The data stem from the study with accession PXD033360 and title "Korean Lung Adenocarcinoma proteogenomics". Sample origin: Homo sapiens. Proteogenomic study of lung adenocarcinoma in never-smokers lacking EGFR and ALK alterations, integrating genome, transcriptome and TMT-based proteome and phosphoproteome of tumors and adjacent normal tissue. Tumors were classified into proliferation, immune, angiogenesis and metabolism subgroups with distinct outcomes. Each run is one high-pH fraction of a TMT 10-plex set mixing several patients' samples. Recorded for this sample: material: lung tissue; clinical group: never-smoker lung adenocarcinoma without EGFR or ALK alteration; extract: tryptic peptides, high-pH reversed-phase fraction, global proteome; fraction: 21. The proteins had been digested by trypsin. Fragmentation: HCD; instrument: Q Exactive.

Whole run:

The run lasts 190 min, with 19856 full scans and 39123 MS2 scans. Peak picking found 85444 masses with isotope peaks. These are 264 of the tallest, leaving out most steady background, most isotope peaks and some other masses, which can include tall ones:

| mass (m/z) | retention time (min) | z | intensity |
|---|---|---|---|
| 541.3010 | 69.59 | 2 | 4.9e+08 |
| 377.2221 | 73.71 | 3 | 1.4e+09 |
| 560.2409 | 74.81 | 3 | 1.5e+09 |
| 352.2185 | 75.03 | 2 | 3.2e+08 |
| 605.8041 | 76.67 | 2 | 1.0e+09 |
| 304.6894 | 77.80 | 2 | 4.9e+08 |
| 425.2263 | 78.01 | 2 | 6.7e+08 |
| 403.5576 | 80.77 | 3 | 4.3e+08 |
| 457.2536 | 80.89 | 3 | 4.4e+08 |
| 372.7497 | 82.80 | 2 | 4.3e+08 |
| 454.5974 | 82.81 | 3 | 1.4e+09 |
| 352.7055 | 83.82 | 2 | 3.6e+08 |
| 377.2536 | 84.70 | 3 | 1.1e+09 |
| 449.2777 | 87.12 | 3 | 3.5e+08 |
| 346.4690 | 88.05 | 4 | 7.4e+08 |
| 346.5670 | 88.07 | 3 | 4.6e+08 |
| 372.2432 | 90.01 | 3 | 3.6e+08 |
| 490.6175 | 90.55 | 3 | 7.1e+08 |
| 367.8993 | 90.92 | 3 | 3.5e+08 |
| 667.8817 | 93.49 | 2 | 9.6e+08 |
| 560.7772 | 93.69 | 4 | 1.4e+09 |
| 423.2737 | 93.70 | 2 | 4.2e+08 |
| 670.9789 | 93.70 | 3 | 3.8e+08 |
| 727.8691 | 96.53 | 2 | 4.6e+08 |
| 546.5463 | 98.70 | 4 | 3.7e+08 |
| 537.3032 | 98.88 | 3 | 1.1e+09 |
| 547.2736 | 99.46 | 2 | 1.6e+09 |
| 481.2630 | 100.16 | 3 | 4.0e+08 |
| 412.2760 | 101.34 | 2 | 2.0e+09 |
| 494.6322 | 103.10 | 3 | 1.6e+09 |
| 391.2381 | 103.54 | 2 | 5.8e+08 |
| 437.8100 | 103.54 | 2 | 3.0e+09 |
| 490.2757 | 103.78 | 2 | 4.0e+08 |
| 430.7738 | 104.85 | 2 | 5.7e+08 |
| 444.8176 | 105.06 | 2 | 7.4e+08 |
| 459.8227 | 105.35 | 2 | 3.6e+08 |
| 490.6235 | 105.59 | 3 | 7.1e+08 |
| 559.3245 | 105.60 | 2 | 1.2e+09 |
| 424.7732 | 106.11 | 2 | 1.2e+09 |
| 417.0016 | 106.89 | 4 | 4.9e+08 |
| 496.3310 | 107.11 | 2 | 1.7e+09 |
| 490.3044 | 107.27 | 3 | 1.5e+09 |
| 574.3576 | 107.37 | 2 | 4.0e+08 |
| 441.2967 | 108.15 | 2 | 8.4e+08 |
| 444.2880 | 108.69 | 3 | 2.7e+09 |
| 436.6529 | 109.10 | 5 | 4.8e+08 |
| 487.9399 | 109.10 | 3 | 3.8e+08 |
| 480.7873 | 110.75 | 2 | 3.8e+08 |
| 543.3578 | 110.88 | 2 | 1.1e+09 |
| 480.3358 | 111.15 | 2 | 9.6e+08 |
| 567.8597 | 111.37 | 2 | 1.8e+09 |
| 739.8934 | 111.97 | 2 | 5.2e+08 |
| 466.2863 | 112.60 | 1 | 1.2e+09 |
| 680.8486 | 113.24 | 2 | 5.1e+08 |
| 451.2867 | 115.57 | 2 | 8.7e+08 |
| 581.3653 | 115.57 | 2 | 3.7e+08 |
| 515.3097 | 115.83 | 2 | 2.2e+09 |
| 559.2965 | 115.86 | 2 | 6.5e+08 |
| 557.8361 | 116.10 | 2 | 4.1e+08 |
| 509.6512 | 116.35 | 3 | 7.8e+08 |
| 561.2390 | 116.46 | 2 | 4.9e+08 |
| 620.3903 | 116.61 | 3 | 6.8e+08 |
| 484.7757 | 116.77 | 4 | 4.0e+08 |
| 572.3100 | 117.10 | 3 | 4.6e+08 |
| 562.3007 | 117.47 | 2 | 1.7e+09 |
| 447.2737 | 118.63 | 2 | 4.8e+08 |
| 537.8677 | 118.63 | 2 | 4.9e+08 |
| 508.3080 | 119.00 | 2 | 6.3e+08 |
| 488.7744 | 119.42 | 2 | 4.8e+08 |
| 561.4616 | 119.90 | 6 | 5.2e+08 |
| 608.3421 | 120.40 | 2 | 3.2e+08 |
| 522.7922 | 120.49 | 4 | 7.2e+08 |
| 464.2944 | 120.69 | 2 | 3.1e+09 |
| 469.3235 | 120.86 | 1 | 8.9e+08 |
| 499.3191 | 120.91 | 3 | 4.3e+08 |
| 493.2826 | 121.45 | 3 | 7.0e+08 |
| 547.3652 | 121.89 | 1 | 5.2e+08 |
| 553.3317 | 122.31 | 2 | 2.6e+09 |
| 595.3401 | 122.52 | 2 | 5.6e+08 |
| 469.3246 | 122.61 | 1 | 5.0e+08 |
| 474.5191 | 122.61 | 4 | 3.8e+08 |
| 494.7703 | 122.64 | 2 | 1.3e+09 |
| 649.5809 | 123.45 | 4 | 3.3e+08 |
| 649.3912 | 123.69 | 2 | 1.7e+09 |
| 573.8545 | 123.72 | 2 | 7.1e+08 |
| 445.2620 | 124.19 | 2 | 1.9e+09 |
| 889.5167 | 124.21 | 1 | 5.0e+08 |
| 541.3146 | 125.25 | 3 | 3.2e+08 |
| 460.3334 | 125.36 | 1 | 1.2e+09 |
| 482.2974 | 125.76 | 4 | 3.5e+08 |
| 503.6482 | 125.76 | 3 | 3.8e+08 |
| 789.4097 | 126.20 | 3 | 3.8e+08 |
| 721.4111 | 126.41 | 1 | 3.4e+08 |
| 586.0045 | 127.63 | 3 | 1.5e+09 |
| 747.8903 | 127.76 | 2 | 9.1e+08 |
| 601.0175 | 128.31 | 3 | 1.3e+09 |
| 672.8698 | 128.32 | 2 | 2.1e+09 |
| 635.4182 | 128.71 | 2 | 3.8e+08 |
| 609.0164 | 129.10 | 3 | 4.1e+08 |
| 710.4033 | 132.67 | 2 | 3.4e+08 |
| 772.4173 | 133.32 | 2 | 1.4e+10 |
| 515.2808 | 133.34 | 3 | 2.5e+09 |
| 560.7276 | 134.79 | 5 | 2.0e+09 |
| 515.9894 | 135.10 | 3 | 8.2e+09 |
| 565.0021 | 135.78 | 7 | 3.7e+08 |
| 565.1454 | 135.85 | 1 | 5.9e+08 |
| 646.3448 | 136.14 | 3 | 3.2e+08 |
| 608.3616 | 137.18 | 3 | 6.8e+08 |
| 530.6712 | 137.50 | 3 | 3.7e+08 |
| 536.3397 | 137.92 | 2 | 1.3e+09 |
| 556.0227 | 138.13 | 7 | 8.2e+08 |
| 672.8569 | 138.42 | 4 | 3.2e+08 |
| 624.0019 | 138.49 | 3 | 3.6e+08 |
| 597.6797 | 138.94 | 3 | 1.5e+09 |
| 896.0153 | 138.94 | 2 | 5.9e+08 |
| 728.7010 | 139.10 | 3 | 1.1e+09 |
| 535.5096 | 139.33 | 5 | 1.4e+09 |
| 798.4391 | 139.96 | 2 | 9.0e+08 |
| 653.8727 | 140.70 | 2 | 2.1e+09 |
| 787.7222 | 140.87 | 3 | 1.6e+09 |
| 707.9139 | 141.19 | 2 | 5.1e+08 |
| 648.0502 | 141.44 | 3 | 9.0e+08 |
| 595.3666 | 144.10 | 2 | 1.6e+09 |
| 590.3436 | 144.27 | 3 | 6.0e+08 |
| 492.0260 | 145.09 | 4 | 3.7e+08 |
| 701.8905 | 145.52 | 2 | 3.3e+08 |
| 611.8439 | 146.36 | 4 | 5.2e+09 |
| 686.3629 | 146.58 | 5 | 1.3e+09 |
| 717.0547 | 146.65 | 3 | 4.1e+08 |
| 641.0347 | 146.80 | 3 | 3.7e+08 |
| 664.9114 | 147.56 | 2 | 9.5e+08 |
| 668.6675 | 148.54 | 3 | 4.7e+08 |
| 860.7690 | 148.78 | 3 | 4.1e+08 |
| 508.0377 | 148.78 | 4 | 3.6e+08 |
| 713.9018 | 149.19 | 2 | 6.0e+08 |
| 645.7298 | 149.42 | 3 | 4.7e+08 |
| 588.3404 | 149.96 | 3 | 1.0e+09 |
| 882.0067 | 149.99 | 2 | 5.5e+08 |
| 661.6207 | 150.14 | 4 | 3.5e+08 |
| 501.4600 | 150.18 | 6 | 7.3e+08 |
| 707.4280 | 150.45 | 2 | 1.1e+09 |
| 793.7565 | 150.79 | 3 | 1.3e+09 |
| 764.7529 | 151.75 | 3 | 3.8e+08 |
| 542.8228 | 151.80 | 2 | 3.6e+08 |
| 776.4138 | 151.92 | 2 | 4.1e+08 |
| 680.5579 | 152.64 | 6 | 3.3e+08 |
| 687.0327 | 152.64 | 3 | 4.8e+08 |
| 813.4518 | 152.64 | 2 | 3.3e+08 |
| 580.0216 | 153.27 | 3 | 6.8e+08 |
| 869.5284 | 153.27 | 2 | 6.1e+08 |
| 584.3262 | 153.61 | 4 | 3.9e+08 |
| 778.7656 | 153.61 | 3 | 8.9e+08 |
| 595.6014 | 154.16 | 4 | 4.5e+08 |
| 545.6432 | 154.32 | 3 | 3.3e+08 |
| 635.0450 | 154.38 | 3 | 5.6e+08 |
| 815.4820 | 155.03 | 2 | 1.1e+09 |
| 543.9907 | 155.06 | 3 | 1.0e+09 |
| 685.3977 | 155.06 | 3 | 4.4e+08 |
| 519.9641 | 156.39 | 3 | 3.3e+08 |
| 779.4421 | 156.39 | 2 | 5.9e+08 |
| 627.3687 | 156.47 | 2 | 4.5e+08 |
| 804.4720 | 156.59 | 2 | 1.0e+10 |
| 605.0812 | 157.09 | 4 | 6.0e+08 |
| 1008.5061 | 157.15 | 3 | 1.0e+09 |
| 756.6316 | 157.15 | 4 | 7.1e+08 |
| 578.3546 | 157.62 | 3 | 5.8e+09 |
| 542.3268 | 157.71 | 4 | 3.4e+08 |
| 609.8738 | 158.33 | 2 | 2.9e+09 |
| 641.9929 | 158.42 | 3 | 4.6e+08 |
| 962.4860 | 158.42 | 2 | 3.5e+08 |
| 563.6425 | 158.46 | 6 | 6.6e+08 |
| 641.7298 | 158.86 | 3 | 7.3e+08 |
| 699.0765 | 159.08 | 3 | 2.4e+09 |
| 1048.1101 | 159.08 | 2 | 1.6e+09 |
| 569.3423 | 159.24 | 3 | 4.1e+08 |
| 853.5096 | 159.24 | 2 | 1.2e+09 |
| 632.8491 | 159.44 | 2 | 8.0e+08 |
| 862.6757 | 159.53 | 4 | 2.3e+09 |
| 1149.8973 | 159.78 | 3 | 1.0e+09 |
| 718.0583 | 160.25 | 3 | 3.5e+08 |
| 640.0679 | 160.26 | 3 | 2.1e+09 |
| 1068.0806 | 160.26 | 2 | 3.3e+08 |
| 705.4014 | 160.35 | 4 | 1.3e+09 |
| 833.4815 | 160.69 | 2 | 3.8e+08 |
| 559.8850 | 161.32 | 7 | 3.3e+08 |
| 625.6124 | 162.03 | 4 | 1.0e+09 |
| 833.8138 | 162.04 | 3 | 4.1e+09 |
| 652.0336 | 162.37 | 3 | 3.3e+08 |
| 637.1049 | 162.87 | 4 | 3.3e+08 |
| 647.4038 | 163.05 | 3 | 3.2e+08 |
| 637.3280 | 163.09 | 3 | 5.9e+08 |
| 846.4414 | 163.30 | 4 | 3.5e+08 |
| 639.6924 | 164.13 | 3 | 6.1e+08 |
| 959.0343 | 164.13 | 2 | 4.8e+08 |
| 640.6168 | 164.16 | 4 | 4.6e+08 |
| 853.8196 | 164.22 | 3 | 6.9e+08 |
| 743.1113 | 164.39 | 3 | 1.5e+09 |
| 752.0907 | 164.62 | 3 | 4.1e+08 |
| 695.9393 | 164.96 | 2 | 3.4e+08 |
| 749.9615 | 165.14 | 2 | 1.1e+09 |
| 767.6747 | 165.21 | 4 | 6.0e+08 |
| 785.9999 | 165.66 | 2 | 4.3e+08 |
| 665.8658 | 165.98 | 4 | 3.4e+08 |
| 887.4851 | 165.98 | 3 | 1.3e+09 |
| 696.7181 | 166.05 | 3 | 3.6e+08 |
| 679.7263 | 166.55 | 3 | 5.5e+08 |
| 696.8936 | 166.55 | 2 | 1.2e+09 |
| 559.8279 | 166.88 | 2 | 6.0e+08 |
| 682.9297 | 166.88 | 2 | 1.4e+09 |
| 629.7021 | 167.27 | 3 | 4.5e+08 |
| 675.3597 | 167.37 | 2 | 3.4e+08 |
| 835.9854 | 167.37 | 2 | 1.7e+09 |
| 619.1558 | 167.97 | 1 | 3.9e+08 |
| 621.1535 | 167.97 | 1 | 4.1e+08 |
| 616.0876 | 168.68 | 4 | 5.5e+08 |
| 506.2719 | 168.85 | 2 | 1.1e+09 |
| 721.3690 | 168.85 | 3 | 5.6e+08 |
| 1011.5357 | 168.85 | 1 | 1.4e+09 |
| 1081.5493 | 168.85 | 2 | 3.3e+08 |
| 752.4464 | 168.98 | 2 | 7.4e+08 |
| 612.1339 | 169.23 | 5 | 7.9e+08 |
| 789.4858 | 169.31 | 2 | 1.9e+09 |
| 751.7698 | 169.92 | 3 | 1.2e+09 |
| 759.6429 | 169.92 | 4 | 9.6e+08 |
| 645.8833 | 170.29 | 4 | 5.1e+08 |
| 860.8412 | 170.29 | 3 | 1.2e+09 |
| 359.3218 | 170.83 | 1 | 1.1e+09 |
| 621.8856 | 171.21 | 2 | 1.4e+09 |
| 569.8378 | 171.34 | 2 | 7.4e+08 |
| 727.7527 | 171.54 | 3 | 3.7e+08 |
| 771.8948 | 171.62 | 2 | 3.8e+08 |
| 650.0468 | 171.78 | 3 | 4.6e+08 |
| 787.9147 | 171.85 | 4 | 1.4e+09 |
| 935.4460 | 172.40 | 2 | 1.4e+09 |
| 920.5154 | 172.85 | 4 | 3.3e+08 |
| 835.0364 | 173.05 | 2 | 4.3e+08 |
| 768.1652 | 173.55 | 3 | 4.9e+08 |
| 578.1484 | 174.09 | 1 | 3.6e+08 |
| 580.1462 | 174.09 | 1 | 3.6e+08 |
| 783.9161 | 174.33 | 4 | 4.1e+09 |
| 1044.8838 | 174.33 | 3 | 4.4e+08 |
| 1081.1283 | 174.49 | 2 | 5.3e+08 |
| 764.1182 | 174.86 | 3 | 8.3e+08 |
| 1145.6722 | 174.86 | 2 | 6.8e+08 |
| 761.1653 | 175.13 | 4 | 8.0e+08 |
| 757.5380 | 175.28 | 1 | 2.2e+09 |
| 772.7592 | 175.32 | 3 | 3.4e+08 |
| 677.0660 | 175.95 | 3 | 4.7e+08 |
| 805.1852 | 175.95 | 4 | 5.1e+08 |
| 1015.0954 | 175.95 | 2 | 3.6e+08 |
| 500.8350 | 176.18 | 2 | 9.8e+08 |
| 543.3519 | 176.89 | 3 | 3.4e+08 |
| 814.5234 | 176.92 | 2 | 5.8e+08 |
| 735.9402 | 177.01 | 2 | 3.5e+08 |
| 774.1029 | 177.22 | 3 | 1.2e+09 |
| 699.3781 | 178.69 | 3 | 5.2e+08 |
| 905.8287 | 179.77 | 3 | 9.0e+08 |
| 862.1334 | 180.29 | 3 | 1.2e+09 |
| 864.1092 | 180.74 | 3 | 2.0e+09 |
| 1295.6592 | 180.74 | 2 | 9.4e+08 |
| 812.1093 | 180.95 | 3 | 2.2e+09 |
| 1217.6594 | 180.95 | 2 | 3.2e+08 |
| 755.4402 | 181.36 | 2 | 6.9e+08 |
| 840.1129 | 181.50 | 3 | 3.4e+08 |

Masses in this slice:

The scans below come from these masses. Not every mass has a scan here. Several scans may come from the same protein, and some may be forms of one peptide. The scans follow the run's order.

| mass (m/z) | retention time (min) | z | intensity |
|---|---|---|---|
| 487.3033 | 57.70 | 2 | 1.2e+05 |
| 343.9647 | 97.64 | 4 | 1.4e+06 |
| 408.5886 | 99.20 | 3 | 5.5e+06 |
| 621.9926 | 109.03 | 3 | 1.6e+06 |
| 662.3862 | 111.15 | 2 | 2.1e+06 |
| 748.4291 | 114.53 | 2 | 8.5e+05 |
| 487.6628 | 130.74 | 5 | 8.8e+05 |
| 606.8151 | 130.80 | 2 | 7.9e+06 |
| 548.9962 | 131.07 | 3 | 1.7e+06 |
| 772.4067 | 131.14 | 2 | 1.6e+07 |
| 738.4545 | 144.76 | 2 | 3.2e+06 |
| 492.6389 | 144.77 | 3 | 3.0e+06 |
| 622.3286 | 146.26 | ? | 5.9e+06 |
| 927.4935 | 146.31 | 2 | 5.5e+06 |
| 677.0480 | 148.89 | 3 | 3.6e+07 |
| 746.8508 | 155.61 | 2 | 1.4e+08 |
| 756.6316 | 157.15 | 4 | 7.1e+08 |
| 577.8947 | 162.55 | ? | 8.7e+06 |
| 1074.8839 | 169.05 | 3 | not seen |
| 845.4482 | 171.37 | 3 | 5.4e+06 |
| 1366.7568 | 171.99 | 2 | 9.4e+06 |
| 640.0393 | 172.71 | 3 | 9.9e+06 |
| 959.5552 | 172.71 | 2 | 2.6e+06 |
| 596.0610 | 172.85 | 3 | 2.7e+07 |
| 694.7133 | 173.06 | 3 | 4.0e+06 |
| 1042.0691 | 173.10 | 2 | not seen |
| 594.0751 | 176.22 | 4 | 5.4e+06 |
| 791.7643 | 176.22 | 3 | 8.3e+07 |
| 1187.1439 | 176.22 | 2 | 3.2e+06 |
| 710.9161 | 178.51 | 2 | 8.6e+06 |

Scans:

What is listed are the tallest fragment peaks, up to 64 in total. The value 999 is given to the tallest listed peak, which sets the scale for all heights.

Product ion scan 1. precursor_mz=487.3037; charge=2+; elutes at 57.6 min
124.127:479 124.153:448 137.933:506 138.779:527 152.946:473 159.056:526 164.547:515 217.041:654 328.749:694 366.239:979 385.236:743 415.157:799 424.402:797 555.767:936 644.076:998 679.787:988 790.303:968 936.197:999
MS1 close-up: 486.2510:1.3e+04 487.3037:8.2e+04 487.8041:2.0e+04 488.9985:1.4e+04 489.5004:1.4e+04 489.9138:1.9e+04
Best candidate: unidentified

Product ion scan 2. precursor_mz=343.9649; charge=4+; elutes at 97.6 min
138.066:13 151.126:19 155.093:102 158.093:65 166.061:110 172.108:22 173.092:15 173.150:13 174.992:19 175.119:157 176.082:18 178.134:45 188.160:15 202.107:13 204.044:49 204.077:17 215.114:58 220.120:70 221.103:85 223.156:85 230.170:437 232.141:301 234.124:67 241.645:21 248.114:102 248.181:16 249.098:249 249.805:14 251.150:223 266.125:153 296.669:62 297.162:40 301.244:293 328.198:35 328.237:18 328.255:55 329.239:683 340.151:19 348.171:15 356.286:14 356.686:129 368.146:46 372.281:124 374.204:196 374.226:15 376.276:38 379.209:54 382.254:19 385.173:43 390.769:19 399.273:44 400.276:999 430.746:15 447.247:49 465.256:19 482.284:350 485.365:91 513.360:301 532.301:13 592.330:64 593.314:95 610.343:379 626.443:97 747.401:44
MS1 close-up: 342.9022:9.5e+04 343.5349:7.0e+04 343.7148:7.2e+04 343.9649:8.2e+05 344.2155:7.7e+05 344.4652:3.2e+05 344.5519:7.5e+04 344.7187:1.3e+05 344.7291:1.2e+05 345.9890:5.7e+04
Best candidate: [TMT6plex]-VAIIHQHLGR
Conf.: 99%
From: BRCA1-associated protein (BRAP, Q7Z569)
Assigned peaks:
b2 400.276
b1 329.239
cleaved tag 230.170
y5 610.343
y4 482.284
y2 232.141
b3 513.360
a1 301.244
internal IH 251.150
y6(2+) 374.204
y1 175.119
internal HQ 266.125
a2 372.281
b4 626.443
y5-17 593.314
a3 485.365
internal IH-28 223.156
y1-17 158.093
y2-17 215.114
internal IHQ 379.209
y6 747.401
y5-17(2+) 297.162
y3-17 328.198
y4(2+) 241.645
y4-17 465.256
b5(2+) 382.254
y7(2+) 430.746
y6(3+) 249.805

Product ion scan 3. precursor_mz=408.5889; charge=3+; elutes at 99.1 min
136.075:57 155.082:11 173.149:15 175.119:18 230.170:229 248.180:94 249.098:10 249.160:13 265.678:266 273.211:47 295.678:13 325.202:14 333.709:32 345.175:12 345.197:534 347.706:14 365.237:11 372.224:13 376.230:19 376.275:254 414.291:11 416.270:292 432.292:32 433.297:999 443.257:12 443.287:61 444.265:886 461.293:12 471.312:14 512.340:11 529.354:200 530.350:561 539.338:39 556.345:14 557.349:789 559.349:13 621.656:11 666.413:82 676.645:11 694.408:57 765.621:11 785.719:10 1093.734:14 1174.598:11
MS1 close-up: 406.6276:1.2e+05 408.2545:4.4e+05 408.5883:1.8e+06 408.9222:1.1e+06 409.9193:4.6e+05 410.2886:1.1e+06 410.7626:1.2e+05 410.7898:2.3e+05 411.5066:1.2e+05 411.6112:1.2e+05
Best candidate: [TMT6plex]-DVLHPGK[TMT6plex]
Conf.: 99%
From: Small ribosomal subunit protein eS24 (RPS24, P62847)
Assigned peaks:
y2 433.297
b2 444.265
b3 557.349
y3 530.350
b1 345.197
a2 416.270
y3(2+) 265.678
y1 376.275
cleaved tag 230.170
a3 529.354
a4 666.413
b4 694.408
b3-18 539.338
b4(2+) 347.706
internal PG 155.082
y3-18 512.340

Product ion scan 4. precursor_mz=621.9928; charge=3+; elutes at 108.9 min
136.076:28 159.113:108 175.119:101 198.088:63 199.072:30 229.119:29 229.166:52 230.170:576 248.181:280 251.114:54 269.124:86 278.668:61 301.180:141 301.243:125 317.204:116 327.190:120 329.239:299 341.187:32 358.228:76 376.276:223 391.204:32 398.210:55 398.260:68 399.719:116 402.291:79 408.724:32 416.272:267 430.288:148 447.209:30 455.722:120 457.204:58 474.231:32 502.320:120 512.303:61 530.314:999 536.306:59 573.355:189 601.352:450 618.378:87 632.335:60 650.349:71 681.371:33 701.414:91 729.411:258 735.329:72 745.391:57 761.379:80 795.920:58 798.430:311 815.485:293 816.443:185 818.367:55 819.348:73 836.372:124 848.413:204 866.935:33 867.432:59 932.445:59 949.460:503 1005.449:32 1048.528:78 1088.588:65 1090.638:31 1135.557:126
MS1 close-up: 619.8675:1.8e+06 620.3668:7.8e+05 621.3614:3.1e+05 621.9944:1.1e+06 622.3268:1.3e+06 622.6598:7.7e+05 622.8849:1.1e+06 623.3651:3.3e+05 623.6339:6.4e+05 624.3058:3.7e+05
Best candidate: [TMT6plex]-VSNAQSVTSERETNI
Conf.: 99%
From: Monocarboxylate transporter 2 (SLC16A7, O60669)
Assigned peaks:
b3 530.314
cleaved tag 230.170
y8 949.460
b4 601.352
b6-18 798.430
b1 329.239
b2 416.272
b5 729.411
y7 848.413
a4 573.355
b6 816.443
y10 1135.557
a1 301.243
a3 502.320
a5 701.414
y6 761.379
y9 1048.528
b2-18 398.260
b3-18 512.303
y5 632.335
b14(2+)+i 867.432
b14(2+) 866.935
internal TSER 474.231
y2-17 229.119

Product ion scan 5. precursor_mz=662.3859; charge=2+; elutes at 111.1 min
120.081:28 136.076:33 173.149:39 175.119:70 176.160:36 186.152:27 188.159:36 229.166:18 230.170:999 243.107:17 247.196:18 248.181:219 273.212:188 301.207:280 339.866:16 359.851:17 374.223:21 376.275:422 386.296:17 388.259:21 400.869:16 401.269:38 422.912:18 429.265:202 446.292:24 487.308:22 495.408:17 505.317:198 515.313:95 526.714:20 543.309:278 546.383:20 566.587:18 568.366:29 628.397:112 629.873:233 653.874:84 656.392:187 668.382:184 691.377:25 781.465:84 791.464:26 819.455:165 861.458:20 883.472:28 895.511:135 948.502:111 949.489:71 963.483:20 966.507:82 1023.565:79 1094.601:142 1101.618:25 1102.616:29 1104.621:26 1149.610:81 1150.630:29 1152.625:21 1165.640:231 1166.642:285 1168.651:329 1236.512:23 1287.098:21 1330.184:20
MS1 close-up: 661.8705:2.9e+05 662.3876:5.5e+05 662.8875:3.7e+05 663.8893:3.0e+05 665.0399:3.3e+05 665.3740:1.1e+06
Best candidate: [TMT6plex]-AQNLYEK[TMT6plex]
Conf.: 99%
From: Apolipoprotein C-II (APOC2, P02655)
Assigned peaks:
cleaved tag 230.170
y1 376.275
b1 301.207
b3 543.309
b2 429.265
y2 505.317
a1 273.212
b4 656.392
y3 668.382
b5 819.455
y5 895.511
a4 628.397
b6 948.502
a3 515.313
prec-17(2+) 653.874
y4 781.465
y6 1023.565
a2 401.269
Y immonium 136.076
a5 791.464
y2-18 487.308
internal QN 243.107

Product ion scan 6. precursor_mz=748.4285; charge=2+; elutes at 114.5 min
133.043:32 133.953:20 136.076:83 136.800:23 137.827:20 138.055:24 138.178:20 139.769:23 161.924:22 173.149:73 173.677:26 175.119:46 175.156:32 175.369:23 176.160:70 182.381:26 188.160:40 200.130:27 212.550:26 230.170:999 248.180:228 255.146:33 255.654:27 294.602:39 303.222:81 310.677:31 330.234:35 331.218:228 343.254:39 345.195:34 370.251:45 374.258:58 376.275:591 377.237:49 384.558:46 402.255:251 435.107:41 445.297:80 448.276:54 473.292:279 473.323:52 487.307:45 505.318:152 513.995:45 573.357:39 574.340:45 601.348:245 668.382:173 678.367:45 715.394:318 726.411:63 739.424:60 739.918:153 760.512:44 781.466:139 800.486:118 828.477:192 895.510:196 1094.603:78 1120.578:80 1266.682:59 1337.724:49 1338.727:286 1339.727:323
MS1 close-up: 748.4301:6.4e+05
Compared with scan 5, the neutral mass is about 172.09 Da heavier. Shared peaks include scan 5's y1, y2, y3, y4 and y5. Shifted by that mass: scan 5's b1 to 473.292 (b3 here), b2 to 601.348 (b4 here), b3 to 715.394 (b5 here), b4 to 828.477 (b6 here), b6 to 1120.578 (b8 here).
Best candidate: [TMT6plex]-TAAQNLYEK[TMT6plex]
Conf.: 99%
From: Apolipoprotein C-II (APOC2, P02655)
Assigned peaks:
cleaved tag 230.170
y1 376.275
b5 715.394
b3 473.292
b2 402.255
b4 601.348
b1 331.218
y5 895.510
b6 828.477
y3 668.382
prec-17(2+) 739.918
y2 505.318
y4 781.466
a6 800.486
Y immonium 136.076
a1 303.222
a3 445.297
b8 1120.578
y7 1094.603
prec-18(2+) 739.424
a2 374.258
y2-18 487.307
a4 573.357

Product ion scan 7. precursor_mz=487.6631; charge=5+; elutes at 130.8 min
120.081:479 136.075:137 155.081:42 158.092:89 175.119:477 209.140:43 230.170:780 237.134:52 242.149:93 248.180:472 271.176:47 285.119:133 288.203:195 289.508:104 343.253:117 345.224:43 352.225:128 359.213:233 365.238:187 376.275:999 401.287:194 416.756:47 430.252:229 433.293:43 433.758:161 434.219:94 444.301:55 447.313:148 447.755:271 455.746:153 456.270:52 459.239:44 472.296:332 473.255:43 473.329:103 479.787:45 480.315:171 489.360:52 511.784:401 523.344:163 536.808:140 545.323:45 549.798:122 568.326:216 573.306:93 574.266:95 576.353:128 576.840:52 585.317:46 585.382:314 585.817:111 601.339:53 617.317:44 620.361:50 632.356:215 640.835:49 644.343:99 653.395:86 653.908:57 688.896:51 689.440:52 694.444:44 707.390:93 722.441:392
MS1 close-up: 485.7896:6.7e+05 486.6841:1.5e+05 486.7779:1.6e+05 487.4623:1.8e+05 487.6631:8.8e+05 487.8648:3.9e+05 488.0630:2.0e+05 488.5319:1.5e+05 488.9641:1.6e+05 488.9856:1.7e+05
Best candidate: [TMT6plex]-EILHHVNQAVRDM[Oxidation]EDLLR selected as M+1
Conf.: 98%
From: Rho guanine nucleotide exchange factor 1 (ARHGEF1, Q92888)
Assigned peaks:
cleaved tag 230.170
y1 175.119
b4 722.441
b2 472.296
b3 585.382
b1 359.213
b5(2+) 430.252
y2 288.203
y3 401.287
b7(2+) 536.808
y10-64(2+)+i 585.817
y1-17 158.092
a2 444.301
y2-17 271.176
y10-64(2+) 585.317
b6(2+) 479.787
y10(2+) 617.317
a4 694.444

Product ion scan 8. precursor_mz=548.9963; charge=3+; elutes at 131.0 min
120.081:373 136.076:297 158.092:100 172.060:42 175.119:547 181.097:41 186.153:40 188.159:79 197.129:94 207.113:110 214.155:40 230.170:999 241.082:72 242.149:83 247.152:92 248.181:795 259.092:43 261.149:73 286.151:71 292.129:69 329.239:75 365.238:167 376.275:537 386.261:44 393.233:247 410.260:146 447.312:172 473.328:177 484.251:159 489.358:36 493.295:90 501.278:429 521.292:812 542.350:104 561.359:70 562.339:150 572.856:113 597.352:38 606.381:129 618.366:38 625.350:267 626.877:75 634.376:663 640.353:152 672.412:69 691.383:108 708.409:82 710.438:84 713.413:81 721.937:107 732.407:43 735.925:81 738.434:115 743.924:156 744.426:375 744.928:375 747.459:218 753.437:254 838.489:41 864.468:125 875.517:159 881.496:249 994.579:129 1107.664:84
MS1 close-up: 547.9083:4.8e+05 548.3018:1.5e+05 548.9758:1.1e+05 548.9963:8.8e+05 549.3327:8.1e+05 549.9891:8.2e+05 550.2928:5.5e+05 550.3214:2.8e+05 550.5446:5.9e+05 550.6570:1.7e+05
Best candidate: [TMT6plex]-YQLLQLRPTQR
Conf.: 99%
From: N-alpha-acetyltransferase 16, NatA auxiliary subunit (NAA16, Q6N069)
Assigned peaks:
cleaved tag 230.170
b2 521.292
b3 634.376
y1 175.119
y4 501.278
Y immonium 136.076
y6-17 753.437
y7-17 881.496
b1 393.233
b4 747.459
a1 365.238
y4-17 484.251
b5 875.517
y5-17 640.353
a3 606.381
y8-17 994.579
b7(2+) 572.856
y1-17 158.092
a2 493.295
y9-17 1107.664
internal QL 242.149
y10(2+) 626.877
y2-17 286.151
internal QL-28 214.155
y10-17(2+) 618.366

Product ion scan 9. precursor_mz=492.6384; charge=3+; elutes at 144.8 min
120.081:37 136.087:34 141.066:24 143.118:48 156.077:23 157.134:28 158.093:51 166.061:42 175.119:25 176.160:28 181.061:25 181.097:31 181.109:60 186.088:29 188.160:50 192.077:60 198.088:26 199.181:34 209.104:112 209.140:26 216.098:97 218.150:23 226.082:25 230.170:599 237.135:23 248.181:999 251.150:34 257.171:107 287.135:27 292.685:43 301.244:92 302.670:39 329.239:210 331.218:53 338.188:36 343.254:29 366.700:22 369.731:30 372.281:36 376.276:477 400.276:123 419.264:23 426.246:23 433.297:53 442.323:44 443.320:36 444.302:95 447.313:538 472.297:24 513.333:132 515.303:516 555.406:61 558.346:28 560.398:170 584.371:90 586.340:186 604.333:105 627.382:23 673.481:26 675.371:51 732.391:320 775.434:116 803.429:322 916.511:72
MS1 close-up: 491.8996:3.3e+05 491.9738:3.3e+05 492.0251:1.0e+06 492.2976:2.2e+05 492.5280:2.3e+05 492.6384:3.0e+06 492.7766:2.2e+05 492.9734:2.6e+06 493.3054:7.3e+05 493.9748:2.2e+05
Best candidate: [TMT6plex]-TIC[Carbamidomethyl]AGALIAK[TMT6plex]
Conf.: 99%
From: Granzyme A (GZMA, P12544)
Assigned peaks:
cleaved tag 230.170
y2 447.313
y1 376.276
b6 803.429
b5 732.391
y3 560.398
a6 775.434
b3 604.333
b2 444.302
b7 916.511
b1 331.218
b4 675.371
y4 673.481

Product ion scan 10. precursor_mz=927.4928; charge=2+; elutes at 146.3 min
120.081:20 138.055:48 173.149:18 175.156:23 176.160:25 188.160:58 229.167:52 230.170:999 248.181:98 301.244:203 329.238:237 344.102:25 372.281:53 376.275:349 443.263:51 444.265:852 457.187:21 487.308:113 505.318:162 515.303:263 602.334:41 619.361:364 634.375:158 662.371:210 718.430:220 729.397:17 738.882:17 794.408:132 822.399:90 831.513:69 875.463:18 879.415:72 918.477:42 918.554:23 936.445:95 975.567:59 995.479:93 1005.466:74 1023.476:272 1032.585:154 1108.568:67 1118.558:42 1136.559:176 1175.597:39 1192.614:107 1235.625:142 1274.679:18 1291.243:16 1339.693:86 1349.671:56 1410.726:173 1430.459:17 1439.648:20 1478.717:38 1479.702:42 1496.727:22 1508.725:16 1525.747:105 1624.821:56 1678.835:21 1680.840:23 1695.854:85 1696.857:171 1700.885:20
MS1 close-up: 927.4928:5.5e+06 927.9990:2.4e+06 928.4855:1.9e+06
Best candidate: [TMT6plex]-VDAFC[Carbamidomethyl]GGSIVNEK[TMT6plex]
Conf.: 99%
From: Coagulation factor IX (F9, P00740)
Assigned peaks:
cleaved tag 230.170
b2 444.265
y3 619.361
y1 376.275
b8 1023.476
b3 515.303
b1 329.238
y4 718.430
b4 662.371
a1 301.244
b9 1136.559
y11 1410.726
y2 505.318
a4 634.375
y8 1032.585
b10 1235.625
a5 794.408
a3 487.308
y9 1192.614
y12 1525.747
b7 936.445
a8 995.479
b5 822.399
y10 1339.693
b8-18 1005.466
b6 879.415
y5 831.513
a9 1108.568
y7 975.567
b11 1349.671
b9-18 1118.558
y3-17 602.334
y9-17 1175.597
b12 1478.717
y6 918.554
F immonium 120.081
y12-17 1508.725

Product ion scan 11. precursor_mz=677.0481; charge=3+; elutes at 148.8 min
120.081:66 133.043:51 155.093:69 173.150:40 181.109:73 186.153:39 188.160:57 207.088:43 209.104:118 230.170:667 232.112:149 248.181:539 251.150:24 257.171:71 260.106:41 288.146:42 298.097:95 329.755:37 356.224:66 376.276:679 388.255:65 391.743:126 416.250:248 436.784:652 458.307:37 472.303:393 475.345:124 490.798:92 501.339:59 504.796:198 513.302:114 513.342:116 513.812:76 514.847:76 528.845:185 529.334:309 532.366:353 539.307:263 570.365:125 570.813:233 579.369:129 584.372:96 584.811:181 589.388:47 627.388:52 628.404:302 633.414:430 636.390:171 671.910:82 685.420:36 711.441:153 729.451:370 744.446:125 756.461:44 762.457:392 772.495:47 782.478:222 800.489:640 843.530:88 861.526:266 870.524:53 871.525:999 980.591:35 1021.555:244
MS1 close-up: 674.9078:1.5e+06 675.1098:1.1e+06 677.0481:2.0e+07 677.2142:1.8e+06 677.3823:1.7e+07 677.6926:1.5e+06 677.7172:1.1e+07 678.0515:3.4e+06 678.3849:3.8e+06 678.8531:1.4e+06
Best candidate: [TMT6plex]-WIVTAAHC[Carbamidomethyl]VETGVK[TMT6plex]
Conf.: 99%
From: Coagulation factor IX (F9, P00740)
Assigned peaks:
b6 871.525
y1 376.276
cleaved tag 230.170
b5 800.489
y4 633.414
y5 762.457
b4 729.451
y3 532.366
b2 529.334
b3 628.404
y6 861.526
b1 416.250
y7 1021.555
b5-18 782.478
b7(2+) 504.796
b8(2+) 584.811
b4-18 711.441
internal C[Carbamidomethyl]V-28 232.112
y5-18 744.446
y2 475.345
internal AH 209.104
internal HC[Carbamidomethyl] 298.097
a6 843.530
internal AH-28 181.109
a1 388.255
a2 501.339
C(cam) immonium 133.043
a5 772.495
internal C[Carbamidomethyl]V 260.106

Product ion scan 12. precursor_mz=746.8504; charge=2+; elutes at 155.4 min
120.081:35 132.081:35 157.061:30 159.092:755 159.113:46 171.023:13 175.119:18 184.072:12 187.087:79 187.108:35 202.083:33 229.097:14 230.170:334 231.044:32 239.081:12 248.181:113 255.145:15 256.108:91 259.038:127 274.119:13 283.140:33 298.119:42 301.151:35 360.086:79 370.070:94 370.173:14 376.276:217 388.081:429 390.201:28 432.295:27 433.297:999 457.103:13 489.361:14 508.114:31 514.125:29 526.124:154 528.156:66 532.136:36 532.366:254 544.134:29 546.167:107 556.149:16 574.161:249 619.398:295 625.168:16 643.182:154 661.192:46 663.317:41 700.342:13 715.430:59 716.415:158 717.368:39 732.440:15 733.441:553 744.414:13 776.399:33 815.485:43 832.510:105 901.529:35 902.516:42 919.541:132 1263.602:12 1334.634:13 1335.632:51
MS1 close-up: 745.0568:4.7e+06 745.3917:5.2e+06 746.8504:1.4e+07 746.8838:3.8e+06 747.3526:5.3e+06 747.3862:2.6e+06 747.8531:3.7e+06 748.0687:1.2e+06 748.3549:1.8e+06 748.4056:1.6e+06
Best candidate: unassigned

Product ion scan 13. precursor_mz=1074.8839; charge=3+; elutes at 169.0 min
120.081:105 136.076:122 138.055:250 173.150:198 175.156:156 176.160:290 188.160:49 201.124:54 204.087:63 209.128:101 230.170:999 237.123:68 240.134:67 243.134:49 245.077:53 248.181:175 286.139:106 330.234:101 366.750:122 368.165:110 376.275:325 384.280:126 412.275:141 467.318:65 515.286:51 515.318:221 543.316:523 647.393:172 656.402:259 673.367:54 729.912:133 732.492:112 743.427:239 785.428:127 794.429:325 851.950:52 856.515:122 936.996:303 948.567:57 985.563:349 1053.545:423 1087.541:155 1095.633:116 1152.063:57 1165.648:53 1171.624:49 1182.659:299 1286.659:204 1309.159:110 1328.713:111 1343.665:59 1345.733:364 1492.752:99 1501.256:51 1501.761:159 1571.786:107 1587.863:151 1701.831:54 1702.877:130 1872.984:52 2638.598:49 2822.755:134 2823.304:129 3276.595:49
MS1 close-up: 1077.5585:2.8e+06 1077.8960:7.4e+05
Best candidate: [TMT6plex]-M[Oxidation]VMISLEGEDGLDEIYSFSESLRK[TMT6plex]
Conf.: 55%
Alternative assignments: [TMT6plex]-MVM[Oxidation]ISLEGEDGLDEIYSFSESLRK[TMT6plex] (45%)
From: X-ray repair cross-complementing protein 5 (XRCC5, P13010)
Assigned peaks (top candidate):
cleaved tag 230.170
b3-64 543.316
prec-64(3+) 1053.545
y9 1345.733
b7-64 985.563
y11(2+) 794.429
y1 376.275
y14(2+) 936.996
y8 1182.659
b4-64 656.402
b5-64 743.427
y17(2+) 1087.541
y11 1587.863
b2-64 412.275
y10(2+) 729.912
y12 1702.877
y11-18(2+) 785.428
Y immonium 136.076
y4(2+) 366.750
b6-64 856.515
y7 1095.633
y4 732.492
y9-17 1328.713
b13-64 1571.786
internal DGL 286.139
F immonium 120.081
b11-64 1343.665
y18(2+) 1152.063
y6 948.567
y9(2+) 673.367
y8-17 1165.648
y12(2+) 851.950
y14 1872.984
b9-64 1171.624

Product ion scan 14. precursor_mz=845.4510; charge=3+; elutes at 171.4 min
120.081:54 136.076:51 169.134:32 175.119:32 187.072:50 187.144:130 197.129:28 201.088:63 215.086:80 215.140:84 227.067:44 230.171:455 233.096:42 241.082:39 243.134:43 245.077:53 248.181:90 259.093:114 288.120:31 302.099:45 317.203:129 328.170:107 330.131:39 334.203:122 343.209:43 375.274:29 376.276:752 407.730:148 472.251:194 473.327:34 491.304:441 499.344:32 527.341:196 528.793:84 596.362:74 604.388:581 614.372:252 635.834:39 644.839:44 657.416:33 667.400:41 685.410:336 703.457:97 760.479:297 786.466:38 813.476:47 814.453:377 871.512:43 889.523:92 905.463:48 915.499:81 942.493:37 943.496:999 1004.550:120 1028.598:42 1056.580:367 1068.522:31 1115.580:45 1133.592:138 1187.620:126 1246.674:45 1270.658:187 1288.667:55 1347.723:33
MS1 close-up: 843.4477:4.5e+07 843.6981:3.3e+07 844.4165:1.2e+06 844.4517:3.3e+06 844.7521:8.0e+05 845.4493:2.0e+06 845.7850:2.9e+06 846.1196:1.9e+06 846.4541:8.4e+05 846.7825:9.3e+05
Best candidate: [TMT6plex]-SPLSAEELMTIEDEGVLDK[TMT6plex]
Conf.: 99%
From: Smoothelin (SMTN, P53814)
Assigned peaks:
b7 943.496
y1 376.276
y3 604.388
cleaved tag 230.171
y2 491.304
b6 814.453
b8 1056.580
b5 685.410
y5 760.479
b4 614.372
b3 527.341
b10-18 1270.658
y8 1133.592
internal TI-28 187.144
b1 317.203
b9 1187.620
y7 1004.550
internal EE 259.093
y4 703.457
y6 889.523
internal TI 215.140
a7 915.499
internal MT-18 215.086
b4-18 596.362
internal AE 201.088
b10 1288.667
internal ED 245.077
internal EG 187.072
y8-18 1115.580
y9 1246.674
internal DEG 302.099
internal ED-18 227.067
y6-18 871.512
internal EL 243.134
internal MT 233.096
b5-18 667.400
internal AEE 330.131
internal EE-18 241.082
y10 1347.723
a5 657.416
a3 499.344
internal SAE 288.120
internal TI-18 197.129

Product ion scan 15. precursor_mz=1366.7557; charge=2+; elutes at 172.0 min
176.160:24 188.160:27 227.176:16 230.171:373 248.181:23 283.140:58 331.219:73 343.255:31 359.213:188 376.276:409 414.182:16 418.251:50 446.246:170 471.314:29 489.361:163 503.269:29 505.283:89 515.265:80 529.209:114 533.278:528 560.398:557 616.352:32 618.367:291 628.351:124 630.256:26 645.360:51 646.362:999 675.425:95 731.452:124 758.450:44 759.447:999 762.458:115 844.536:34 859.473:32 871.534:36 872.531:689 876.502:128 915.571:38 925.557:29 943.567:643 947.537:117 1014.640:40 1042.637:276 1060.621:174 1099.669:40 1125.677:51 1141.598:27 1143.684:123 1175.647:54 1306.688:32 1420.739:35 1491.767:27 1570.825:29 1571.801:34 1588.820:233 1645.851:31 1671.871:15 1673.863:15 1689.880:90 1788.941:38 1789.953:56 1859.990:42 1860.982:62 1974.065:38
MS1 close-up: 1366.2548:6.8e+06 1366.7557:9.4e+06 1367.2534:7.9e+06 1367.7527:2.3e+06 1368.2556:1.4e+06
Best candidate: [TMT6plex]-ESSLILAVTPANMDLANSDALK[TMT6plex] selected as M+1
Conf.: 99%
From: Dynamin-2 (DNM2, P50570)
Assigned peaks:
b5 759.447
b4 646.362
b6 872.531
b7 943.567
y3 560.398
b3 533.278
y1 376.276
cleaved tag 230.171
a4 618.367
b8 1042.637
y13 1588.820
b1 359.213
y8 1060.621
b2 446.246
y2 489.361
y6 876.502
a5 731.452
b4-18 628.351
b9 1143.684
y7 947.537
y5 762.458
internal PANMD 529.209
y4 675.425
y14 1689.880
a3 505.283
b3-18 515.265
a1 331.219
y16+i 1860.982
internal PAN 283.140
y15+i 1789.953
y9 1175.647
b9-18 1125.677
a2 418.251
y16 1859.990
a8 1014.640
a7 915.571
y15 1788.941
y11 1420.739
a6 844.536
y13-17 1571.801
y10 1306.688
y6-17 859.473
b7-18 925.557
y13-18 1570.825
y12 1491.767
internal LI 227.176
internal PANM 414.182
b14 1671.871

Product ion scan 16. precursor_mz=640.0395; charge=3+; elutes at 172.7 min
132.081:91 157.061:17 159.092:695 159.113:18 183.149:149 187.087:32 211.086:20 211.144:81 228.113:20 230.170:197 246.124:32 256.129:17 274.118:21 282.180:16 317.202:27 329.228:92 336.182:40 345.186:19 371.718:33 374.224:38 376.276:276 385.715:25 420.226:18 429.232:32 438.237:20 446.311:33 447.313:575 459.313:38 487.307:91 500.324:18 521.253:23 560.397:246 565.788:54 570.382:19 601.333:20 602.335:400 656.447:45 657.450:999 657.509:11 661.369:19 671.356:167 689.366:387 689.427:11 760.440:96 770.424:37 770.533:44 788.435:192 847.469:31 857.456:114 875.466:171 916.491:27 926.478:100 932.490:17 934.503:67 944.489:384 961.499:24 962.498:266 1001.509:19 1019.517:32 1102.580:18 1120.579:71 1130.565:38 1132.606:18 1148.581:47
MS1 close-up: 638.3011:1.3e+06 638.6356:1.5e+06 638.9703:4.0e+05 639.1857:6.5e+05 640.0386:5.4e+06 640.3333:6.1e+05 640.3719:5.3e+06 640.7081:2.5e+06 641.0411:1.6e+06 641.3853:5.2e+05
Best candidate: [TMT6plex]-SGLDSVSSWLPLAK[TMT6plex]
Conf.: 99%
From: Alpha- and gamma-adaptin-binding protein p34 (AAGAB, Q6PD74)
Assigned peaks:
y4 657.450
W immonium 159.092
y2 447.313
b4 602.335
b5 689.366
b8-18 944.489
y1 376.276
b8 962.498
y3 560.397
cleaved tag 230.170
b6 788.435
b7 875.466
b5-18 671.356
internal LP-28 183.149
b7-18 857.456
a6 760.440
y4(2+) 329.228
b3 487.307
internal LP 211.144
a9 1120.579
a8 934.503
b9 1148.581
y5 770.533
b9-18 1130.565
b2 374.224
a3 459.313
b6-18 770.424
internal SW-28 246.124
a7 847.469
b1 317.202
internal SW 274.118
a5 661.369
internal PLA 282.180

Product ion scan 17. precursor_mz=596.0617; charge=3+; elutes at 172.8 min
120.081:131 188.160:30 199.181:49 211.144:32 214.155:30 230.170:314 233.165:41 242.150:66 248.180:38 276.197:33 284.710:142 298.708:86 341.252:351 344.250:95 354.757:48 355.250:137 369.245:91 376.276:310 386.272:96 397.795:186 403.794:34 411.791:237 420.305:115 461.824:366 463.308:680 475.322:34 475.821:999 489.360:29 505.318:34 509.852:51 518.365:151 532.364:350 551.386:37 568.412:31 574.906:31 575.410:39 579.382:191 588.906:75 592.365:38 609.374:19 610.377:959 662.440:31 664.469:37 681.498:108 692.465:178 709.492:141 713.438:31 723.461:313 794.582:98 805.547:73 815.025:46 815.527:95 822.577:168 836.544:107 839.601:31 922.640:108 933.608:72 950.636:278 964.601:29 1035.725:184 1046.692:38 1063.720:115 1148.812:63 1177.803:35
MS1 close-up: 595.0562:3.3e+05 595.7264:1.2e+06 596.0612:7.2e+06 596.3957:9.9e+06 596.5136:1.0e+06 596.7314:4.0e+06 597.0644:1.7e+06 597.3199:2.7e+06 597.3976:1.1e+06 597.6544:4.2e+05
Best candidate: [TMT6plex]-RPLILQLIFSK[TMT6plex]
Conf.: 99%
From: Dynamin-2 (DNM2, P50570)
Assigned peaks:
b6(2+) 475.821
y3 610.377
y2 463.308
b7(2+) 532.364
cleaved tag 230.170
y4 723.461
y1 376.276
b6 950.636
b5(2+) 411.791
b3-17 579.382
a7 1035.725
b4-17 692.465
b5 822.577
b4 709.492
b4(2+) 355.250
F immonium 120.081
b7 1063.720
a4 681.498
a6 922.640
y5 836.544
a5 794.582
b1 386.272
b3(2+) 298.708
b8(2+) 588.906
b5-17 805.547
b6-17 933.608
internal LQ 242.150
b7-17 1046.692
y3-18 592.365
internal PL 211.144
a3 568.412
b9(2+) 662.440
internal LQ-28 214.155
y6 964.601

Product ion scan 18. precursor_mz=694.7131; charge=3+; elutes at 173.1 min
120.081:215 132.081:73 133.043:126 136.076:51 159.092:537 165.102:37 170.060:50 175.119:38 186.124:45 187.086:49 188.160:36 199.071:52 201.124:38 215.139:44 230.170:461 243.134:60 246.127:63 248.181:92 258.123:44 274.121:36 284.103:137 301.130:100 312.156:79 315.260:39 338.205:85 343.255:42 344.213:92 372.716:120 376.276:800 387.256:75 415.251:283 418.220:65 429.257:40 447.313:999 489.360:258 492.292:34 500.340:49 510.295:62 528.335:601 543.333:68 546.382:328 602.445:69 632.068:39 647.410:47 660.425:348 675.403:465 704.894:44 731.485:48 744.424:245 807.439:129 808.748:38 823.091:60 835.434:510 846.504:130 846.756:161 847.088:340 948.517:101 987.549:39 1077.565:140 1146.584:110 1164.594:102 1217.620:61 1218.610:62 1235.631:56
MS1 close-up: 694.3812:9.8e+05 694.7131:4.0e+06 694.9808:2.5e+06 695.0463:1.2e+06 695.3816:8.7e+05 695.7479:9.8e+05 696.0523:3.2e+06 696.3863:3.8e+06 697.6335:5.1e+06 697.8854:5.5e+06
Best candidate: [TMT6plex]-NALFC[Carbamidomethyl]LESAWNVAK[TMT6plex] selected as M+1
Conf.: 99%
From: Pregnancy zone protein (PZP, P20742)
Assigned peaks:
y2 447.313
y1 376.276
b3 528.335
W immonium 159.092
b5 835.434
b4 675.403
cleaved tag 230.170
y4 660.425
y3 546.382
b2 415.251
F immonium 120.081
b7 1077.565
y5 846.504
a5 807.439
C(cam) immonium 133.043
b8-18 1146.584
b8 1164.594
b6 948.517
internal WN 301.130
b1 344.213
a2 387.256
internal C[Carbamidomethyl]L-28 246.127
b9-17 1218.610
b9-18 1217.620
internal LE 243.134
b9 1235.631
a3 500.340
a4 647.410
internal AW 258.123
internal LE-28 215.139
y7-17 987.549
internal C[Carbamidomethyl]L 274.121

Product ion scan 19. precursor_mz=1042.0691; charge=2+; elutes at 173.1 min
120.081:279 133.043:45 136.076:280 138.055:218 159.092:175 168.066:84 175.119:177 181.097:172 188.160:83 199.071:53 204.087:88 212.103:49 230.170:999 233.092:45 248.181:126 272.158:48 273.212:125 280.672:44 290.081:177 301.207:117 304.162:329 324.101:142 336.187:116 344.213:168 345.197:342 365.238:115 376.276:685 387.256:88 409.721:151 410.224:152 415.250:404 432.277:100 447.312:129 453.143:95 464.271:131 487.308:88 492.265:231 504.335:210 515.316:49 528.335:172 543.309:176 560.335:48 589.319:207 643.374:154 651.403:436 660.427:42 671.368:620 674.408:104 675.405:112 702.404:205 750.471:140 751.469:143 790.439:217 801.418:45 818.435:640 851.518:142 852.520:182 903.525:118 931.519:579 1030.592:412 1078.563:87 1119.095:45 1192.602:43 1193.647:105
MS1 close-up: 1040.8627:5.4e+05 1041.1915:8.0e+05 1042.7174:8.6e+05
Best candidate: [TMT6plex]-NALFC[Carbamidomethyl]LESAWNVAK[TMT6plex] selected as M+2
Conf.: 99%
From: Pregnancy zone protein (PZP, P20742)
Assigned peaks:
cleaved tag 230.170
y1 376.276
b2 415.250
F immonium 120.081
W immonium 159.092
b3 528.335
b1 344.213
y2 447.312
b4 675.405
a2 387.256
C(cam) immonium 133.043
y4 660.427

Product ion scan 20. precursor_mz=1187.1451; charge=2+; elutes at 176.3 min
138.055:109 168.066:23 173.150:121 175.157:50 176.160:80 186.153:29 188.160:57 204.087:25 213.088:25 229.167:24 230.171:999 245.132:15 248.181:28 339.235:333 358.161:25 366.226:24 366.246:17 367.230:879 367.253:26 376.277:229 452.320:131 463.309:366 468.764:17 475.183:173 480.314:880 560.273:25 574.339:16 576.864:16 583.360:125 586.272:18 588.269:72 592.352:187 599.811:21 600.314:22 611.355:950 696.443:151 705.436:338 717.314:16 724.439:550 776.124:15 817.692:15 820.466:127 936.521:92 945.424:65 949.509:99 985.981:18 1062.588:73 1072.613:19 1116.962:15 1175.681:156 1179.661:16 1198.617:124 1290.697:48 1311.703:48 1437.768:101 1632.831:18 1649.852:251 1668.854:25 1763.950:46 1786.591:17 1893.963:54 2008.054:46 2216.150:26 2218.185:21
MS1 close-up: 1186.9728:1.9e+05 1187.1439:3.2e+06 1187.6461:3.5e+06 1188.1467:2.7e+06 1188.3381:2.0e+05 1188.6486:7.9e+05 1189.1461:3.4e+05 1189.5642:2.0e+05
Best candidate: [TMT6plex]-HLMLPDFDLLEDIESK[TMT6plex]
Conf.: 99%
From: X-ray repair cross-complementing protein 5 (XRCC5, P13010)
Assigned peaks:
cleaved tag 230.171
b3 611.355
b2 480.314
b1 367.230
b4 724.439
y2 463.309
y4 705.436
a1 339.235
y12 1649.852
y1 376.277
y3 592.352
internal PDFD 475.183
y8 1175.681
a4 696.443
a2 452.320
y5 820.466
a3 583.360
b8 1198.617
y10 1437.768
y6 949.509
b6 936.521
y7 1062.588
internal PDFDL 588.269
y14 1893.963
b9 1311.703
y9 1290.697
internal LED 358.161
b12 1668.854
internal PD 213.088
b8(2+)+i 600.314
b8(2+) 599.811
y12-17 1632.831
y3-18 574.339
internal LM 245.132

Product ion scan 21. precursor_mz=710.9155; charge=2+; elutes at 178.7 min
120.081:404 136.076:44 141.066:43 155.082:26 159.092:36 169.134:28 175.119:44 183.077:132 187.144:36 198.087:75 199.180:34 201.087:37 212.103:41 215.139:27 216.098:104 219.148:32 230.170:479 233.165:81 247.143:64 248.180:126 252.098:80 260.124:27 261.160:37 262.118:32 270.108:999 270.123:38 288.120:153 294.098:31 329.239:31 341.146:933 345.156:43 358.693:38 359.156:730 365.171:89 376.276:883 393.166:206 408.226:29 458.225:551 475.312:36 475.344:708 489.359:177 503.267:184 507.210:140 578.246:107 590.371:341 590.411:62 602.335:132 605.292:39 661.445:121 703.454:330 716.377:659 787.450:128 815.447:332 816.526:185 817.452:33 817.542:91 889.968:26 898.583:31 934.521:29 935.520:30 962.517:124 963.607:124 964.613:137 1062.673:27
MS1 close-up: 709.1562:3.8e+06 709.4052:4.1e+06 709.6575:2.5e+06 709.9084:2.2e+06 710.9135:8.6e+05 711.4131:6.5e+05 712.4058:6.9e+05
Best candidate: [Acetyl]-SASAVFILDVK[TMT6plex]
Conf.: 99%
From: AP-1 complex subunit mu-2 (AP1M2, Q9Y6Q5)
Assigned peaks:
b3-18 270.108
b4-18 341.146
y1 376.276
b4 359.156
y2 475.344
b5 458.225
cleaved tag 230.170
F immonium 120.081
y3 590.371
y4 703.454
b3 288.120
y6+i 964.613
b2-18 183.077
y6 963.607
internal FI-28 233.165
internal VF 247.143
b6 605.292
b2 201.087
internal FI 261.160
internal VF-28 219.148
y7 1062.673
a3 260.124

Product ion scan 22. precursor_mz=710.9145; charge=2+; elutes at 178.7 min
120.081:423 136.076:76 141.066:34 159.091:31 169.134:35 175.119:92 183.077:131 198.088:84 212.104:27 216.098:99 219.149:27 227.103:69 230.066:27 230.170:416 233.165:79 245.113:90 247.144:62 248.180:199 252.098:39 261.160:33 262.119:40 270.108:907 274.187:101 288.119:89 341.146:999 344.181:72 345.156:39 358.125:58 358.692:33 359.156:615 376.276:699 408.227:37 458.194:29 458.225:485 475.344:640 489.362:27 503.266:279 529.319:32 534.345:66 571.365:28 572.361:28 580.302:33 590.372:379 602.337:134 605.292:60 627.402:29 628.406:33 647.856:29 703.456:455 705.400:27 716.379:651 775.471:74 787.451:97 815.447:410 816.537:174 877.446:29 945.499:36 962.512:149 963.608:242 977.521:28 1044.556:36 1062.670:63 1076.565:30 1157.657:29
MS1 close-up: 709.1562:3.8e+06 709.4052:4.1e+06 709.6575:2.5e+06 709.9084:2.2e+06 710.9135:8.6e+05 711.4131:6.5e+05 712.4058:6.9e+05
Same precursor as scan 21 and at about the same time. Shared peaks include scan 21's b5, b6, y1, y2, y3, y4, y6 and y7.
Best candidate: [Acetyl]-SASAVFILDVK[TMT6plex]
Conf.: 99%
From: AP-1 complex subunit mu-2 (AP1M2, Q9Y6Q5)
Assigned peaks:
b4-18 341.146
b3-18 270.108
y1 376.276
y2 475.344
b4 359.156
b5 458.225
y4 703.456
F immonium 120.081
cleaved tag 230.170
y3 590.372
y6 963.608
y5 816.537
b2-18 183.077
b3 288.119
internal FI-28 233.165
y7 1062.670
internal VF 247.144
b6 605.292
internal FI 261.160
y3-18 572.361
internal VF-28 219.149

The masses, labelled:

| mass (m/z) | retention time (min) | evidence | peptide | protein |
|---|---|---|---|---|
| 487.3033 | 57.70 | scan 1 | unknown | - |
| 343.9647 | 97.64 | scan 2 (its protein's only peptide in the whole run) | [TMT6plex]-VAIIHQHLGR | BRAP (rests on one peptide) |
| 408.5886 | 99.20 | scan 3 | [TMT6plex]-DVLHPGK[TMT6plex] | RPS24 |
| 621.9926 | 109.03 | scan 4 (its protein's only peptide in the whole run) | [TMT6plex]-VSNAQSVTSERETNI | SLC16A7 (rests on one peptide) |
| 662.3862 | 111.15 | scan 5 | [TMT6plex]-AQNLYEK[TMT6plex] | APOC2 |
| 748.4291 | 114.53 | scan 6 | [TMT6plex]-TAAQNLYEK[TMT6plex] | APOC2 |
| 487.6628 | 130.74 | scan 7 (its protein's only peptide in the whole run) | [TMT6plex]-EILHHVNQAVRDM[Oxidation]EDLLR selected as M+1 | ARHGEF1 (rests on one peptide) |
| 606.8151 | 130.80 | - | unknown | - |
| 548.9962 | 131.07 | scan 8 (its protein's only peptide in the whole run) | [TMT6plex]-YQLLQLRPTQR | NAA16 (rests on one peptide) |
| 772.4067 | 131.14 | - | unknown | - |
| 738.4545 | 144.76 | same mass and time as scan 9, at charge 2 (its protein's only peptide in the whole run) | [TMT6plex]-TIC[Carbamidomethyl]AGALIAK[TMT6plex] | GZMA (rests on one peptide) |
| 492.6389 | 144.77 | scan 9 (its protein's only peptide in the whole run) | [TMT6plex]-TIC[Carbamidomethyl]AGALIAK[TMT6plex] | GZMA (rests on one peptide) |
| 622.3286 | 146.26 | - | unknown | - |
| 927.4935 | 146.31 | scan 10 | [TMT6plex]-VDAFC[Carbamidomethyl]GGSIVNEK[TMT6plex] | F9 |
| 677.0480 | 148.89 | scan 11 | [TMT6plex]-WIVTAAHC[Carbamidomethyl]VETGVK[TMT6plex] | F9 |
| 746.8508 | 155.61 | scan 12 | unknown | - |
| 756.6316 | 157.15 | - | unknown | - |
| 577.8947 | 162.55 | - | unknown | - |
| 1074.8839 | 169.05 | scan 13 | [TMT6plex]-M[Oxidation]VMISLEGEDGLDEIYSFSESLRK[TMT6plex] (site uncertain) | XRCC5 |
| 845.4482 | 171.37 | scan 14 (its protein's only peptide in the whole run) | [TMT6plex]-SPLSAEELMTIEDEGVLDK[TMT6plex] | SMTN (rests on one peptide) |
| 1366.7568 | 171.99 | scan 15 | [TMT6plex]-ESSLILAVTPANMDLANSDALK[TMT6plex] selected as M+1 | DNM2 |
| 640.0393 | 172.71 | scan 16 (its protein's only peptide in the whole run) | [TMT6plex]-SGLDSVSSWLPLAK[TMT6plex] | AAGAB (rests on one peptide) |
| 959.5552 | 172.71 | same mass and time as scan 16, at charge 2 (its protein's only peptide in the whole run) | [TMT6plex]-SGLDSVSSWLPLAK[TMT6plex] | AAGAB (rests on one peptide) |
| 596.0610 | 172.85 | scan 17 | [TMT6plex]-RPLILQLIFSK[TMT6plex] | DNM2 |
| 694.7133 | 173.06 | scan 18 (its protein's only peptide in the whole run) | [TMT6plex]-NALFC[Carbamidomethyl]LESAWNVAK[TMT6plex] selected as M+1 | PZP (rests on one peptide) |
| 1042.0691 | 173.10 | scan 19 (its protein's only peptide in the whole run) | [TMT6plex]-NALFC[Carbamidomethyl]LESAWNVAK[TMT6plex] selected as M+2 | PZP (rests on one peptide) |
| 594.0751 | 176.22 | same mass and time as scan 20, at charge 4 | [TMT6plex]-HLMLPDFDLLEDIESK[TMT6plex] | XRCC5 |
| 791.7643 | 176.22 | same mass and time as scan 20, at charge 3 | [TMT6plex]-HLMLPDFDLLEDIESK[TMT6plex] | XRCC5 |
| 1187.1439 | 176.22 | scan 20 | [TMT6plex]-HLMLPDFDLLEDIESK[TMT6plex] | XRCC5 |
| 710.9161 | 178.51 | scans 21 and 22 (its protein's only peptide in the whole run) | [Acetyl]-SASAVFILDVK[TMT6plex] | AP1M2 (rests on one peptide) |

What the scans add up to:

- Scans 5 and 6: 2 peptides of Apolipoprotein C-II (APOC2, P02655). These scans cover residues 53-61 of its 101 residues.
- Scans 10 and 11: 2 peptides of Coagulation factor IX (F9, P00740). These scans cover residues 248-274 of its 461 residues.
- Scans 13 and 20: 2 peptides of X-ray repair cross-complementing protein 5 (XRCC5, P13010). These scans cover residues 82-97 and 210-233 of its 732 residues.
- Scans 15 and 17: 2 peptides of Dynamin-2 (DNM2, P50570). These scans cover residues 67-77 and 167-188 of its 870 residues.